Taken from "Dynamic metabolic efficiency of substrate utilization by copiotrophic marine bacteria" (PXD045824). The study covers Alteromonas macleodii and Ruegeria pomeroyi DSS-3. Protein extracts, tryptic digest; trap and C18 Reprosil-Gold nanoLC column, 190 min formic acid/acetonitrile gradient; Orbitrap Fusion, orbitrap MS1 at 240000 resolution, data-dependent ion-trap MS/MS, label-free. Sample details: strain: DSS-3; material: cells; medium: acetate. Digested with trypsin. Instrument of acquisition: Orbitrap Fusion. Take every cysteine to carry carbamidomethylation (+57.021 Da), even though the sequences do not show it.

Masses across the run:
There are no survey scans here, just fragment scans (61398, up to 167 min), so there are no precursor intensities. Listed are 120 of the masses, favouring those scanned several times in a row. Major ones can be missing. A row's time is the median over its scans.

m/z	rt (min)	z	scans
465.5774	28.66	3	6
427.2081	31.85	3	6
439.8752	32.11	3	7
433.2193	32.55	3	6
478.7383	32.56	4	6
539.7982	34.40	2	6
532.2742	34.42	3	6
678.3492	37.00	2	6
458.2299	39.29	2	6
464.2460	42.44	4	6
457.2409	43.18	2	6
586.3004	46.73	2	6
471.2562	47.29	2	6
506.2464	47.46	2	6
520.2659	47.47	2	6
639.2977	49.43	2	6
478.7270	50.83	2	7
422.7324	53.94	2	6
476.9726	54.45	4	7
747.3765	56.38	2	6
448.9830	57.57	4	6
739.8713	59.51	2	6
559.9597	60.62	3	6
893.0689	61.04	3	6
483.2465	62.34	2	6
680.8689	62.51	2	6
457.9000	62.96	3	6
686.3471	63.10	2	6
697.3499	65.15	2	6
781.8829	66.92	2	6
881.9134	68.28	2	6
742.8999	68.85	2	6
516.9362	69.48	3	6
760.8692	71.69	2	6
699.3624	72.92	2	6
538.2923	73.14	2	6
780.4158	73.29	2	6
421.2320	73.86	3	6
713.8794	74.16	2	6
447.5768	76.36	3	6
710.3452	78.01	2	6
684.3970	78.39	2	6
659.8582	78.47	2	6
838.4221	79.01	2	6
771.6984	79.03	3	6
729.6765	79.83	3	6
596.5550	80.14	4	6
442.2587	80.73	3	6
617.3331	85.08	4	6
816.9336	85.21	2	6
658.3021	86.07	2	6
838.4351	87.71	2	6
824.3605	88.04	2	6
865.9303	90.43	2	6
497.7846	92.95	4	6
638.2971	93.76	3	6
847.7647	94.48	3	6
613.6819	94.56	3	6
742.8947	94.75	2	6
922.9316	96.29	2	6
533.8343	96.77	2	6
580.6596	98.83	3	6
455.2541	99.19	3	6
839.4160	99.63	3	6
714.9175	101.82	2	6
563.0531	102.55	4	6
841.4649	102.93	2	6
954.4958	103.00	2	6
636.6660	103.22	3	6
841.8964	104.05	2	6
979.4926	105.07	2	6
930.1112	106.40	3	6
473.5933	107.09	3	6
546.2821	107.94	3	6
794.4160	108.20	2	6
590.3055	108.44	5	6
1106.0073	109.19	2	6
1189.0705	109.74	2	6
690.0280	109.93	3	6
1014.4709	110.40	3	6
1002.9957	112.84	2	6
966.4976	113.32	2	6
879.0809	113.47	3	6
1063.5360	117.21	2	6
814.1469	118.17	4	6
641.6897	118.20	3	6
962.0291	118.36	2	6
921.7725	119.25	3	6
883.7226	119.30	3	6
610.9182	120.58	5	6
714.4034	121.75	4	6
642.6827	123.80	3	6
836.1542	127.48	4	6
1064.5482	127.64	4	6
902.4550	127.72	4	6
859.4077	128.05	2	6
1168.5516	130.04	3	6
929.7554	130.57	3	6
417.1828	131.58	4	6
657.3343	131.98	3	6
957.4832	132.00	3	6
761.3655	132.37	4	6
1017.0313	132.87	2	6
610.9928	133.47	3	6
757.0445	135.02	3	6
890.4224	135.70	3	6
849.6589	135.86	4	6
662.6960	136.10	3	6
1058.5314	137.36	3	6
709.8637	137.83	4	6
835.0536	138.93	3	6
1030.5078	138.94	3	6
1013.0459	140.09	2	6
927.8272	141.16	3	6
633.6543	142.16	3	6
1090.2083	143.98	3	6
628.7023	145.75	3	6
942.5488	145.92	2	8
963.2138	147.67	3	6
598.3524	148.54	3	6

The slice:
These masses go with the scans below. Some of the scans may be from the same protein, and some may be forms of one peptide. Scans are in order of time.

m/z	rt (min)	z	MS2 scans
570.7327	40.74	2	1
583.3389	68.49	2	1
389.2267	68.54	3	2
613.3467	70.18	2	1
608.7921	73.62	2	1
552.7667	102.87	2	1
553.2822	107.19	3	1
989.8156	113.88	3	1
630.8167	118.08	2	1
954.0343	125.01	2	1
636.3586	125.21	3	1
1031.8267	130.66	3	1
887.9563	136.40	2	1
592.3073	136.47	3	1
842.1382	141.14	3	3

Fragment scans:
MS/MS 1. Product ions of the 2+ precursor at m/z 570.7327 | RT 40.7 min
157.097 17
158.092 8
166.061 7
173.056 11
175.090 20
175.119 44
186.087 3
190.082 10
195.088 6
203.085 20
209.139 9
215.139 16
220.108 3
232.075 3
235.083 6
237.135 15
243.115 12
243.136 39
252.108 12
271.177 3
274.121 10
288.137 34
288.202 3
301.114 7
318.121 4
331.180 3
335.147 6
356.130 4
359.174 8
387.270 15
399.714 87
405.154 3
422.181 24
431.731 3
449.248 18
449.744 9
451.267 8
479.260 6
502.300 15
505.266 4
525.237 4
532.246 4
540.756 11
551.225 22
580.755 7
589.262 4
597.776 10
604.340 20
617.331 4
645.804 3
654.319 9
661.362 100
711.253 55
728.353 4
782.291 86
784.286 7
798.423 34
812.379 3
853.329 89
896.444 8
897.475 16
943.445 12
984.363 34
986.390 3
Sequence: GVMAACESCR
Confidence in the match: 0.99
From: Adenylate/guanylate cyclase (SPOA0207, Q5LL22)
Peak identities: {"b2": 157.097, "y1-NH3": 158.092, "int(MA-CO)": 175.090, "y1": 175.119, "int(MA)": 203.085, "int(AC)": 232.075, "int(MAA)": 274.121, "b3": 288.137, "y2-NH3": 318.121, "a4": 331.180, "y2": 335.147, "y5^2": 356.130, "b4": 359.174, "y3-NH3": 405.154, "y3": 422.181, "y4": 551.225, "y5": 711.253, "y6": 782.291, "y7": 853.329, "y8": 984.363}
Further peaks fit a co-eluting peptide: IEVHGGTATVR/2 at m/z 570.31, with b2 243.136, b4 479.260, y6 604.340, y7 661.362, y8 798.423

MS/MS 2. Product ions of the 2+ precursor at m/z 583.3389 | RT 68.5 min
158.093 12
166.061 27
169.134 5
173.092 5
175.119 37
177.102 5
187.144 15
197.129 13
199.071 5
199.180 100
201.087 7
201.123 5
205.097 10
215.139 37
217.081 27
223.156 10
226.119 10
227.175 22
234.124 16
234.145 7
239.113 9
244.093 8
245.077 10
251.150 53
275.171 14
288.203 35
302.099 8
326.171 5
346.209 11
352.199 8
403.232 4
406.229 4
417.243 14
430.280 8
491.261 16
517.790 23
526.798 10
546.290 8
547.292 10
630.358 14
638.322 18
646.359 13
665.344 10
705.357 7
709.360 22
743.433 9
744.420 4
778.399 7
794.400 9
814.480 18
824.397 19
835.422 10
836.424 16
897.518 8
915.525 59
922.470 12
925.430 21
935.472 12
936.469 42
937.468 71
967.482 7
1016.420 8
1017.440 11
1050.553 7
Sequence: IHTAIAEALAR
Confidence in the match: 0.99
From: Adenylate/guanylate cyclase (SPOA0207, Q5LL22)
Peak identities: {"y1-NH3": 158.093, "y1": 175.119, "a2": 223.156, "b2": 251.150, "b3": 352.199, "y4": 430.280, "y10-H2O^2": 517.790, "y10^2": 526.798, "y6": 630.358, "y7": 743.433, "y8": 814.480, "y9-H2O": 897.518, "y9": 915.525}
Further peaks fit a co-eluting peptide: DEGAEYVDIR/2 at m/z 583.77, with b2 245.077, y2 288.203, b3 302.099, y3 403.232, y6 794.400, y8 922.470

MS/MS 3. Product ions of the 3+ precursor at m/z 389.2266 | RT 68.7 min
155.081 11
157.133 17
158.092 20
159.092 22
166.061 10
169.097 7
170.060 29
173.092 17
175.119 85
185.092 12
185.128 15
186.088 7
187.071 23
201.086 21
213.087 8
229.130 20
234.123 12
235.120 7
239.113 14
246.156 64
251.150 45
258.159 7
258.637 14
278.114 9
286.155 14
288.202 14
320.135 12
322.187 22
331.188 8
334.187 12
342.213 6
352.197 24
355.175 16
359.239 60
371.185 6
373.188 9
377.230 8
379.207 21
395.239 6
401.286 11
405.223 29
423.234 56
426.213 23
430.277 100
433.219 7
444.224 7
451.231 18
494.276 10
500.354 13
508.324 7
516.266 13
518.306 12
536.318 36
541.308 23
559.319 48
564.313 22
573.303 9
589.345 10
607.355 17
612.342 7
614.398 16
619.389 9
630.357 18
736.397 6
Same neutral mass as scan 2, in a different charge state and at about the same time. Shared peaks include that scan's b2, b3, y1, y4 and y6.
Sequence: IHTAIAEALAR
Confidence in the match: 0.99
From: Adenylate/guanylate cyclase (SPOA0207, Q5LL22)
Peak identities: {"int(TA-H2O)": 155.081, "int(AI-CO)": 157.133, "y1-NH3": 158.092, "int(TA)": 173.092, "y1": 175.119, "int(AI)": 185.128, "int(AE)": 201.086, "y2-NH3": 229.130, "int(HT)": 239.113, "y2": 246.156, "b2": 251.150, "b3-H2O": 334.187, "y3-NH3": 342.213, "b3": 352.197, "y3": 359.239, "a4": 395.239, "b4-H2O": 405.223, "b4": 423.234, "y4": 430.277, "a5": 508.324, "b5-H2O": 518.306, "b5": 536.318, "y5-H2O": 541.308, "y5": 559.319, "b6-H2O": 589.345, "b6": 607.355, "y6-H2O": 612.342, "y6": 630.357, "b7": 736.397}

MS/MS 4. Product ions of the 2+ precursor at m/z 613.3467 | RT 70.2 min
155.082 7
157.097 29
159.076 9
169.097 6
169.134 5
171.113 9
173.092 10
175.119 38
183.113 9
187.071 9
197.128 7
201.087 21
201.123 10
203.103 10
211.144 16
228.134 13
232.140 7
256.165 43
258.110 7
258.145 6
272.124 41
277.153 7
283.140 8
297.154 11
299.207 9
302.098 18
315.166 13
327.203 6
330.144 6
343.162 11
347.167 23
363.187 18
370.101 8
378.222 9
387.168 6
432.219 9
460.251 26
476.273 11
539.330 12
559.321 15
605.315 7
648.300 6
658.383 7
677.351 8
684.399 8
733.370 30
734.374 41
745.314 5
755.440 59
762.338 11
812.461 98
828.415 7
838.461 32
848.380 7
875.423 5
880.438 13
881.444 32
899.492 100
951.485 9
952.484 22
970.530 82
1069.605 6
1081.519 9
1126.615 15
Sequence: VGVASGPVVIGDR
Confidence in the match: 0.99
From: Adenylate/guanylate cyclase (SPOA0207, Q5LL22)
Peak identities: {"int(GP)": 155.082, "b2": 157.097, "int(AS)": 159.076, "int(PV-CO)": 169.134, "int(VA)": 171.113, "y1": 175.119, "int(PV)": 197.128, "int(GVA)": 228.134, "b3": 256.165, "int(VAS)": 258.145, "a4": 299.207, "int(GVAS)": 315.166, "b4": 327.203, "y3-NH3": 330.144, "y3": 347.167, "y7^2": 378.222, "y4": 460.251, "y5": 559.321, "y6": 658.383, "y7": 755.440, "y8": 812.461, "y9": 899.492, "y10": 970.530, "y11": 1069.605, "y12": 1126.615}
Further peaks fit a co-eluting peptide: AAEAFGAELSEK/2 at m/z 611.80, with b3 272.124, b4 343.162, y3 363.187, y4 476.273, y5 605.315, y7 733.370, y8 880.438

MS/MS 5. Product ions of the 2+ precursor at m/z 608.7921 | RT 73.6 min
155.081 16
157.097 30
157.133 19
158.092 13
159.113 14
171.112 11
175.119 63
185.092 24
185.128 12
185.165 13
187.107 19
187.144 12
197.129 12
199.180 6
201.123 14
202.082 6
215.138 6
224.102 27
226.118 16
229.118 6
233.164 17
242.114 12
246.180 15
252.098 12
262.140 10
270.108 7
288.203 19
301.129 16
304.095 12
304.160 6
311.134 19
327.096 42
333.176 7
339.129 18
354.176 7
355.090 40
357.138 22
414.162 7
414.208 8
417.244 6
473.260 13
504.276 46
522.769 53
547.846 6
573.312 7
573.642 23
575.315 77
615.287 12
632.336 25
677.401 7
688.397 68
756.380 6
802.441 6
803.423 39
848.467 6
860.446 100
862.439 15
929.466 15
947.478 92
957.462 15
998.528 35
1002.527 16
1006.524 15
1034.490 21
Sequence: DGPSGDLASLER
Confidence in the match: 0.99
From: Adenylate/guanylate cyclase (SPOA0207, Q5LL22)
Peak identities: {"int(GP)": 155.081, "int(PS-CO)": 157.097, "int(LA-CO)": 157.133, "y1-NH3": 158.092, "y1": 175.119, "int(PS)": 185.092, "int(LA)": 185.128, "int(SL)": 201.123, "int(DL)": 229.118, "a3": 242.114, "b3-H2O": 252.098, "b3": 270.108, "y2": 304.160, "b4-H2O": 339.129, "b4": 357.138, "b5": 414.162, "y3": 417.244, "y4": 504.276, "y10^2": 522.769, "y5": 575.315, "y6": 688.397, "y7": 803.423, "y8": 860.446, "y9-H2O": 929.466, "y9": 947.478}

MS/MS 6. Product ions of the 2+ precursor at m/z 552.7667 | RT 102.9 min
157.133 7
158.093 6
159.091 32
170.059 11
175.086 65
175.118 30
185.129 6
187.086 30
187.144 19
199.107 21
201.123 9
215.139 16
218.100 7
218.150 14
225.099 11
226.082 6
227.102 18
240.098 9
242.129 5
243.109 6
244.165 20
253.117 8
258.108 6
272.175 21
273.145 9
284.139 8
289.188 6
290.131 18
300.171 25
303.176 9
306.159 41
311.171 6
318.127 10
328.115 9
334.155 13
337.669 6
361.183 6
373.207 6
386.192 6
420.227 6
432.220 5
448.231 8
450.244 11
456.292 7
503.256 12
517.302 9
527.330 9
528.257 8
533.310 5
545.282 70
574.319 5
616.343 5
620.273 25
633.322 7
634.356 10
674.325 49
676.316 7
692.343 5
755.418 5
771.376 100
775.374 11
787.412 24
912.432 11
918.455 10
Sequence: WMLPECLR
Confidence in the match: 0.90
Other possibilities: FWPEPWSR (0.05)
The fragments do not clearly separate these candidates.
From: Adenylate/guanylate cyclase (SPOA0207, Q5LL22)
Peak identities for the leading candidate: {"y1-NH3": 158.093, "immonium W": 159.091, "y1": 175.118, "a2": 290.131, "b2": 318.127, "y5^2": 337.669, "y3": 448.231, "b4": 528.257, "y5": 674.325, "y6": 787.412, "y7": 918.455}
Further peaks fit a co-eluting peptide: QNLLTLMAAK/2 at m/z 551.82, with y2 218.150, b2 243.109, y3 289.188, y4 420.227, y5 533.310, y6 634.356

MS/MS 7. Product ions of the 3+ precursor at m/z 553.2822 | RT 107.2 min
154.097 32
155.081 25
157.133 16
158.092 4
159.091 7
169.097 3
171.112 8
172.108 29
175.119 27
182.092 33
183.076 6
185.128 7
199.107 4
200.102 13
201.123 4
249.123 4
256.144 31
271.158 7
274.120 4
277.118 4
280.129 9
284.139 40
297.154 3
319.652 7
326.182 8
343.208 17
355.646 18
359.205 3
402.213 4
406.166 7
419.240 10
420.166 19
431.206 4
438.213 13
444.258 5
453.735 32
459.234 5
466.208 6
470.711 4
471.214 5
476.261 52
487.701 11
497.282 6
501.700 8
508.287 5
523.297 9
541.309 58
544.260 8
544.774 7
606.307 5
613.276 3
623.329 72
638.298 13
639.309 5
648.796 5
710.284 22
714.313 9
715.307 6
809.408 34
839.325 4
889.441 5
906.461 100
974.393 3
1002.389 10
Sequence: unidentified

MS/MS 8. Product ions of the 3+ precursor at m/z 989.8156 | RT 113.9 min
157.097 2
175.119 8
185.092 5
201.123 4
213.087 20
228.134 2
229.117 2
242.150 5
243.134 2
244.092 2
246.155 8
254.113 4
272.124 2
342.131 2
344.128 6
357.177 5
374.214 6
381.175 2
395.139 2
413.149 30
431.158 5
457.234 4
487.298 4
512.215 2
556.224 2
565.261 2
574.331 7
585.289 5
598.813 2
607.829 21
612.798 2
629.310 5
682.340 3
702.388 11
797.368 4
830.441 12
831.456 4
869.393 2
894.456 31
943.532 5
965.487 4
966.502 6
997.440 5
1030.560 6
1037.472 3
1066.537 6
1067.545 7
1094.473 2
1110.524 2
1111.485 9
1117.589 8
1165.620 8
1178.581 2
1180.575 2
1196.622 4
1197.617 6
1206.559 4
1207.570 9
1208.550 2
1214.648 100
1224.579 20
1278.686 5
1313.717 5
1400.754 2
Sequence: LAGPEDVDAENLPDMSVPSSLQQSLQAR
Confidence in the match: 0.99
From: Adenylate/guanylate cyclase (SPOA0207, Q5LL22)
Peak identities: {"int(PS-CO)": 157.097, "y1": 175.119, "int(PS)": 185.092, "int(SL)": 201.123, "int(PD)": 213.087, "int(NL)": 228.134, "b3": 242.150, "int(EN)": 244.092, "y2": 246.155, "int(PSS-H2O)": 254.113, "int(PSS)": 272.124, "int(PED)": 342.131, "int(PDM)": 344.128, "int(ENL)": 357.177, "y3": 374.214, "int(PDMS)": 431.158, "y4": 487.298, "int(PEDVD)": 556.224, "b6-H2O": 565.261, "y5": 574.331, "y11^2": 607.829, "b7": 682.340, "y6": 702.388, "b8": 797.368, "y7": 830.441, "y8": 943.532, "b10": 997.440, "y9": 1030.560, "b11-NH3": 1094.473, "b11": 1111.485, "y10": 1117.589, "y11-NH3": 1197.617, "b12-H2O": 1206.559, "y11": 1214.648, "b12": 1224.579, "y12": 1313.717, "y13": 1400.754}

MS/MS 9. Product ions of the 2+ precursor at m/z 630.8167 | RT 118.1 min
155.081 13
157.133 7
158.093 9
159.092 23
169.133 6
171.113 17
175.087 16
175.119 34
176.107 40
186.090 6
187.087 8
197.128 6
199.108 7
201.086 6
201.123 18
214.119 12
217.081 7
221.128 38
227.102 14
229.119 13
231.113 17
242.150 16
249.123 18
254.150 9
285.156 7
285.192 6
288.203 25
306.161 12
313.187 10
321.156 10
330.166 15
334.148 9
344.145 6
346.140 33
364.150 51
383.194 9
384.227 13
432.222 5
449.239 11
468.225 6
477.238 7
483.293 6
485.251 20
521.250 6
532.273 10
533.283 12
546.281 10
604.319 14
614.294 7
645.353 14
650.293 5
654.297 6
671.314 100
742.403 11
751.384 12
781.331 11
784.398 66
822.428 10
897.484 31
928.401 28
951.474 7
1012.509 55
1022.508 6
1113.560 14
Sequence: FTDLLGEFYR
Confidence in the match: 0.99
From: Adenylate/guanylate cyclase (SPOA0207, Q5LL22)
Peak identities: {"y1-NH3": 158.093, "y1": 175.119, "int(DL-CO)": 201.123, "int(TD)": 217.081, "a2": 221.128, "int(DL)": 229.119, "b2-H2O": 231.113, "b2": 249.123, "y2-NH3": 321.156, "int(TDL)": 330.166, "b3-H2O": 346.140, "b3": 364.150, "a4": 449.239, "y3-NH3": 468.225, "b4": 477.238, "y3": 485.251, "y4": 614.294, "y5": 671.314, "y6": 784.398, "y7": 897.484, "y8": 1012.509, "y9": 1113.560}
Further peaks fit a co-eluting peptide: AVAAAVPGVEAEAFATAWR/3 at m/z 629.66, with b2 171.113, b3 242.150, b4 313.187, b5 384.227, b6 483.293, y4 533.283, y5 604.319, y6 751.384, y7 822.428, y8 951.474, y9 1022.508

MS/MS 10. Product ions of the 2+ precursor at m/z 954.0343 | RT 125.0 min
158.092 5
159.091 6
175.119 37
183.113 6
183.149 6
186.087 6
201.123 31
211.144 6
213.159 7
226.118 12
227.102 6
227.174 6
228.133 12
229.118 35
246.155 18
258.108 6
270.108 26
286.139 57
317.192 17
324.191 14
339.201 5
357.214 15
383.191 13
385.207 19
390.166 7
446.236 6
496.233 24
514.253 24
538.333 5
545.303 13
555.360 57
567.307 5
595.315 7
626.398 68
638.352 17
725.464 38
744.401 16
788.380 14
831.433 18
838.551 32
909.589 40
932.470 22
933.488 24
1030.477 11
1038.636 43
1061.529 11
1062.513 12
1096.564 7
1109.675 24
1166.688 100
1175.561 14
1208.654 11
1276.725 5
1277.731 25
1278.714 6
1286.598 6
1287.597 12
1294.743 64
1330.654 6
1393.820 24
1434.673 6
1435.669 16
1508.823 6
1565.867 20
Sequence: EVLGDVQGAEALVAPLVAR
Confidence in the match: 0.99
From: Adenylate/guanylate cyclase (SPOA0207, Q5LL22)
Peak identities: {"y1-NH3": 158.092, "y1": 175.119, "int(PL-CO)": 183.149, "int(QG)": 186.087, "a2": 201.123, "int(PL)": 211.144, "int(VL)": 213.159, "int(VQ)": 228.133, "b2": 229.118, "y2": 246.155, "int(GAE)": 258.108, "int(LGD)": 286.139, "b3-H2O": 324.191, "int(VLGD)": 385.207, "b5-H2O": 496.233, "b5": 514.253, "y5-NH3": 538.333, "y5": 555.360, "b6-H2O": 595.315, "y6": 626.398, "y7": 725.464, "y8": 838.551, "y9": 909.589, "y10": 1038.636, "y11": 1109.675, "y12": 1166.688, "y13-H2O": 1276.725, "y13-NH3": 1277.731, "y13": 1294.743, "y14": 1393.820, "y15": 1508.823, "y16": 1565.867}

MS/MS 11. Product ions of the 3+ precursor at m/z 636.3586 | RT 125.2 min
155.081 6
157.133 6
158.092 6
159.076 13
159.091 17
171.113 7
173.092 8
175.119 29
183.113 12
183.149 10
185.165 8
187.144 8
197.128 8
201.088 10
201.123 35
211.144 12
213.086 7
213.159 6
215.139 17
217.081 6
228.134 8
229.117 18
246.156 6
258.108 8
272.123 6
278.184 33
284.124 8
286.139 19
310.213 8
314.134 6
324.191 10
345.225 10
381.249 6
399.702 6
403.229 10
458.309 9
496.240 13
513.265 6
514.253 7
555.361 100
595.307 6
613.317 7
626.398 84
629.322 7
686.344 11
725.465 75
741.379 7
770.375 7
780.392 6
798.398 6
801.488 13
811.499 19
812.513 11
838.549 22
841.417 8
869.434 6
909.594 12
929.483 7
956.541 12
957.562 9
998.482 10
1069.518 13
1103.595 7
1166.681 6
The same neutral mass as scan 10, in a different charge state and at about the same time. Shared peaks include that scan's y1, y2, y5, y6, y7, y8, y9 and y12.
Sequence: EVLGDVQGAEALVAPLVAR
Confidence in the match: 0.99
From: Adenylate/guanylate cyclase (SPOA0207, Q5LL22)
Peak identities: {"y1-NH3": 158.092, "int(LG)": 171.113, "int(AE-CO)": 173.092, "y1": 175.119, "int(PL-CO)": 183.149, "int(VL-CO)": 185.165, "int(AE)": 201.088, "a2": 201.123, "int(PL)": 211.144, "int(VL)": 213.159, "int(VQ)": 228.134, "b2": 229.117, "y2": 246.156, "int(GAE)": 258.108, "int(GDV)": 272.123, "y5^2": 278.184, "int(LGD)": 286.139, "int(PLV)": 310.213, "b3-H2O": 324.191, "y3": 345.225, "int(LVAP)": 381.249, "y4": 458.309, "b5-H2O": 496.240, "b5": 514.253, "y5": 555.361, "b6-H2O": 595.307, "b6": 613.317, "y6": 626.398, "y7": 725.465, "b7": 741.379, "b8-H2O": 780.392, "b8": 798.398, "y8": 838.549, "b9": 869.434, "y9": 909.594, "b10": 998.482, "b11": 1069.518, "y12": 1166.681}

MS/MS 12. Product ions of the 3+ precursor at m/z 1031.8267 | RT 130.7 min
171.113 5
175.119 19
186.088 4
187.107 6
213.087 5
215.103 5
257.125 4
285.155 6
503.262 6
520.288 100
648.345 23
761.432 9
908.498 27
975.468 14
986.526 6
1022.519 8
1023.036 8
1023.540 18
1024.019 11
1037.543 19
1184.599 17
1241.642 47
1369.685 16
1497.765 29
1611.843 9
Sequence: VDEGQAEYAYGSNVLGAQGFEFLQPTFR
Confidence in the match: 0.90
From: Adenylate/guanylate cyclase (SPOA0207, Q5LL22)
Peak identities: {"int(LG)": 171.113, "y1": 175.119, "int(GQ)": 186.088, "a2": 187.107, "b2": 215.103, "int(GQA)": 257.125, "y4-NH3": 503.262, "y4": 520.288, "y5": 648.345, "y6": 761.432, "y7": 908.498, "y8": 1037.543, "y9": 1184.599, "y10": 1241.642, "y11": 1369.685, "y13": 1497.765}

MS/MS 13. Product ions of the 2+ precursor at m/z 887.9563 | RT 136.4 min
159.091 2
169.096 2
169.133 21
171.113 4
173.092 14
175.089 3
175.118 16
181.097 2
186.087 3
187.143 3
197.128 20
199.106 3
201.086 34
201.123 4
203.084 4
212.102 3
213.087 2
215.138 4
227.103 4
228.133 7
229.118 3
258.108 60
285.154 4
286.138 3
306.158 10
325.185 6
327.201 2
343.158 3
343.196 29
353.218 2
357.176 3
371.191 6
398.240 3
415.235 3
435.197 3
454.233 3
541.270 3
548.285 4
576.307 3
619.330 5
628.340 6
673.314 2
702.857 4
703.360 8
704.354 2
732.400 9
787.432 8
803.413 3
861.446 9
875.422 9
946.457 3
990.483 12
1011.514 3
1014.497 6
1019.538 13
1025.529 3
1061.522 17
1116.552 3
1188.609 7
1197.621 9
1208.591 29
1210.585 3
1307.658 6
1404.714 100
Sequence: AEGIPVFAEELALEMR
Confidence in the match: 0.99
From: Adenylate/guanylate cyclase (SPOA0207, Q5LL22)
Peak identities: {"int(PV-CO)": 169.133, "int(GI)": 171.113, "a2": 173.092, "y1": 175.118, "int(PV)": 197.128, "b2": 201.086, "b3": 258.108, "y2": 306.158, "a4": 343.196, "b4": 371.191, "int(PVFA)": 415.235, "y3": 435.197, "y4": 548.285, "int(PVFAEE)": 673.314, "y12^2": 702.857, "y6": 732.400, "y7": 861.446, "y8": 990.483, "y9": 1061.522, "y10": 1208.591, "y11": 1307.658, "y12": 1404.714}

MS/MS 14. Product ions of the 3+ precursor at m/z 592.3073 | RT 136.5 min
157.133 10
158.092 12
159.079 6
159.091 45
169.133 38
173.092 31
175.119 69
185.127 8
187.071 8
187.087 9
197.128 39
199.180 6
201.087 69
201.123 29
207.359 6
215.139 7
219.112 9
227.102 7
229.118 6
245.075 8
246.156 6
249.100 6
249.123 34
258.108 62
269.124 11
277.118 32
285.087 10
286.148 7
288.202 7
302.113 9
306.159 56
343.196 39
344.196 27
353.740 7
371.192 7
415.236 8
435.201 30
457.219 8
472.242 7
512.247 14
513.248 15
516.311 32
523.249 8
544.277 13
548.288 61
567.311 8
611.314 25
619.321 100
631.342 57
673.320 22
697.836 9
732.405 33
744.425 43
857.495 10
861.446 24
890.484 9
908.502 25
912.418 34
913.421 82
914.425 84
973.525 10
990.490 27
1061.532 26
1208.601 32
Same neutral mass as scan 13, at another charge and at about the same time. Shared peaks include that scan's y2, y3, y4, y6, y7, y8, y9 and y10.
Sequence: AEGIPVFAEELALEMR
Confidence in the match: 0.99
From: Adenylate/guanylate cyclase (SPOA0207, Q5LL22)
Peak identities: {"int(LA-CO)": 157.133, "y1-NH3": 158.092, "int(PV-CO)": 169.133, "a2": 173.092, "y1": 175.119, "int(LA)": 185.127, "int(EG)": 187.071, "int(PV)": 197.128, "b2": 201.087, "int(FA)": 219.112, "b3": 258.108, "y2": 306.159, "a4": 343.196, "int(PVF)": 344.196, "b4": 371.192, "int(PVFA)": 415.236, "y3": 435.201, "int(PVFAE)": 544.277, "y4": 548.288, "b6": 567.311, "y5": 619.321, "int(PVFAEE)": 673.320, "y6": 732.405, "y7": 861.446, "y8": 990.490, "y9": 1061.532, "y10": 1208.601}

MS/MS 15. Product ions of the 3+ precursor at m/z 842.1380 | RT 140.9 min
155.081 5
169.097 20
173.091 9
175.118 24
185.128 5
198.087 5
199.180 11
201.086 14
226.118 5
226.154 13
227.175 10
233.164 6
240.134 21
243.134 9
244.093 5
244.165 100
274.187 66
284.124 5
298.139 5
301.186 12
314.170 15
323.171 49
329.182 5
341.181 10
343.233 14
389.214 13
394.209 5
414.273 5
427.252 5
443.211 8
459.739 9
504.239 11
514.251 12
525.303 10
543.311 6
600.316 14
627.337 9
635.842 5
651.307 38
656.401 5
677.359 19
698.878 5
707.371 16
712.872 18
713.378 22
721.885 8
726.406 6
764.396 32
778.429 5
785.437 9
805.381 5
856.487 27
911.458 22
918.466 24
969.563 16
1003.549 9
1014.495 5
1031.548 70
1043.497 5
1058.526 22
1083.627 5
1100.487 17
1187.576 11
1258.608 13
Sequence: LLLDHDPNLPAATALLAELEAVPK
Confidence in the match: 0.99
From: Adenylate/guanylate cyclase (SPOA0207, Q5LL22)
Peak identities: {"int(AT-H2O)": 155.081, "int(PA)": 169.097, "int(AT)": 173.091, "int(AL)": 185.128, "a2": 199.180, "int(AE)": 201.086, "y2-H2O": 226.154, "b2": 227.175, "int(PAA)": 240.134, "int(EL)": 243.134, "y2": 244.165, "int(LAE)": 314.170, "int(PAAT)": 341.181, "y3": 343.233, "y4": 414.273, "int(LLAE)": 427.252, "int(AELE)": 443.211, "b8^2": 459.739, "y5-H2O": 525.303, "y5": 543.311, "b11^2": 600.316, "b12-NH3^2": 627.337, "b12^2": 635.842, "y6": 656.401, "b13-H2O^2": 677.359, "b6": 707.371, "b14-H2O^2": 712.872, "b14-NH3^2": 713.378, "b14^2": 721.885, "b15^2": 778.429, "y7": 785.437, "y8": 856.487, "b8": 918.466, "y9": 969.563, "a9": 1003.549, "b9": 1031.548}

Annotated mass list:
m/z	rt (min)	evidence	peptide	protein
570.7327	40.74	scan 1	GVMAACESCR	Adenylate/guanylate cyclase (Q5LL22)
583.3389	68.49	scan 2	IHTAIAEALAR	Adenylate/guanylate cyclase (Q5LL22)
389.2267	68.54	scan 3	IHTAIAEALAR	Adenylate/guanylate cyclase (Q5LL22)
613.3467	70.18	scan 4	VGVASGPVVIGDR	Adenylate/guanylate cyclase (Q5LL22)
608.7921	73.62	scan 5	DGPSGDLASLER	Adenylate/guanylate cyclase (Q5LL22)
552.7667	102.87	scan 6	WMLPECLR	Adenylate/guanylate cyclase (Q5LL22)
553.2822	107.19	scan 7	not assigned	-
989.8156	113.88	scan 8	LAGPEDVDAENLPDMSVPSSLQQSLQAR	Adenylate/guanylate cyclase (Q5LL22)
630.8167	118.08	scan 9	FTDLLGEFYR	Adenylate/guanylate cyclase (Q5LL22)
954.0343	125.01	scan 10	EVLGDVQGAEALVAPLVAR	Adenylate/guanylate cyclase (Q5LL22)
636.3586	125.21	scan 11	EVLGDVQGAEALVAPLVAR	Adenylate/guanylate cyclase (Q5LL22)
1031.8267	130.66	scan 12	VDEGQAEYAYGSNVLGAQGFEFLQPTFR	Adenylate/guanylate cyclase (Q5LL22)
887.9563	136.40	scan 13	AEGIPVFAEELALEMR	Adenylate/guanylate cyclase (Q5LL22)
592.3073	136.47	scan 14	AEGIPVFAEELALEMR	Adenylate/guanylate cyclase (Q5LL22)
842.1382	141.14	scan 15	LLLDHDPNLPAATALLAELEAVPK	Adenylate/guanylate cyclase (Q5LL22)

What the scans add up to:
- Scans 1, 2, 3, 4, 5, 6, 8, 9, 10, 11, 12, 13, 14 and 15: 11 peptides of Adenylate/guanylate cyclase (SPOA0207, Q5LL22). These scans cover residues 108-117, 155-164, 181-193, 353-376, 474-508, 511-538, 624-634, 934-961, 974-985 and 993-1000 of its 1008 residues.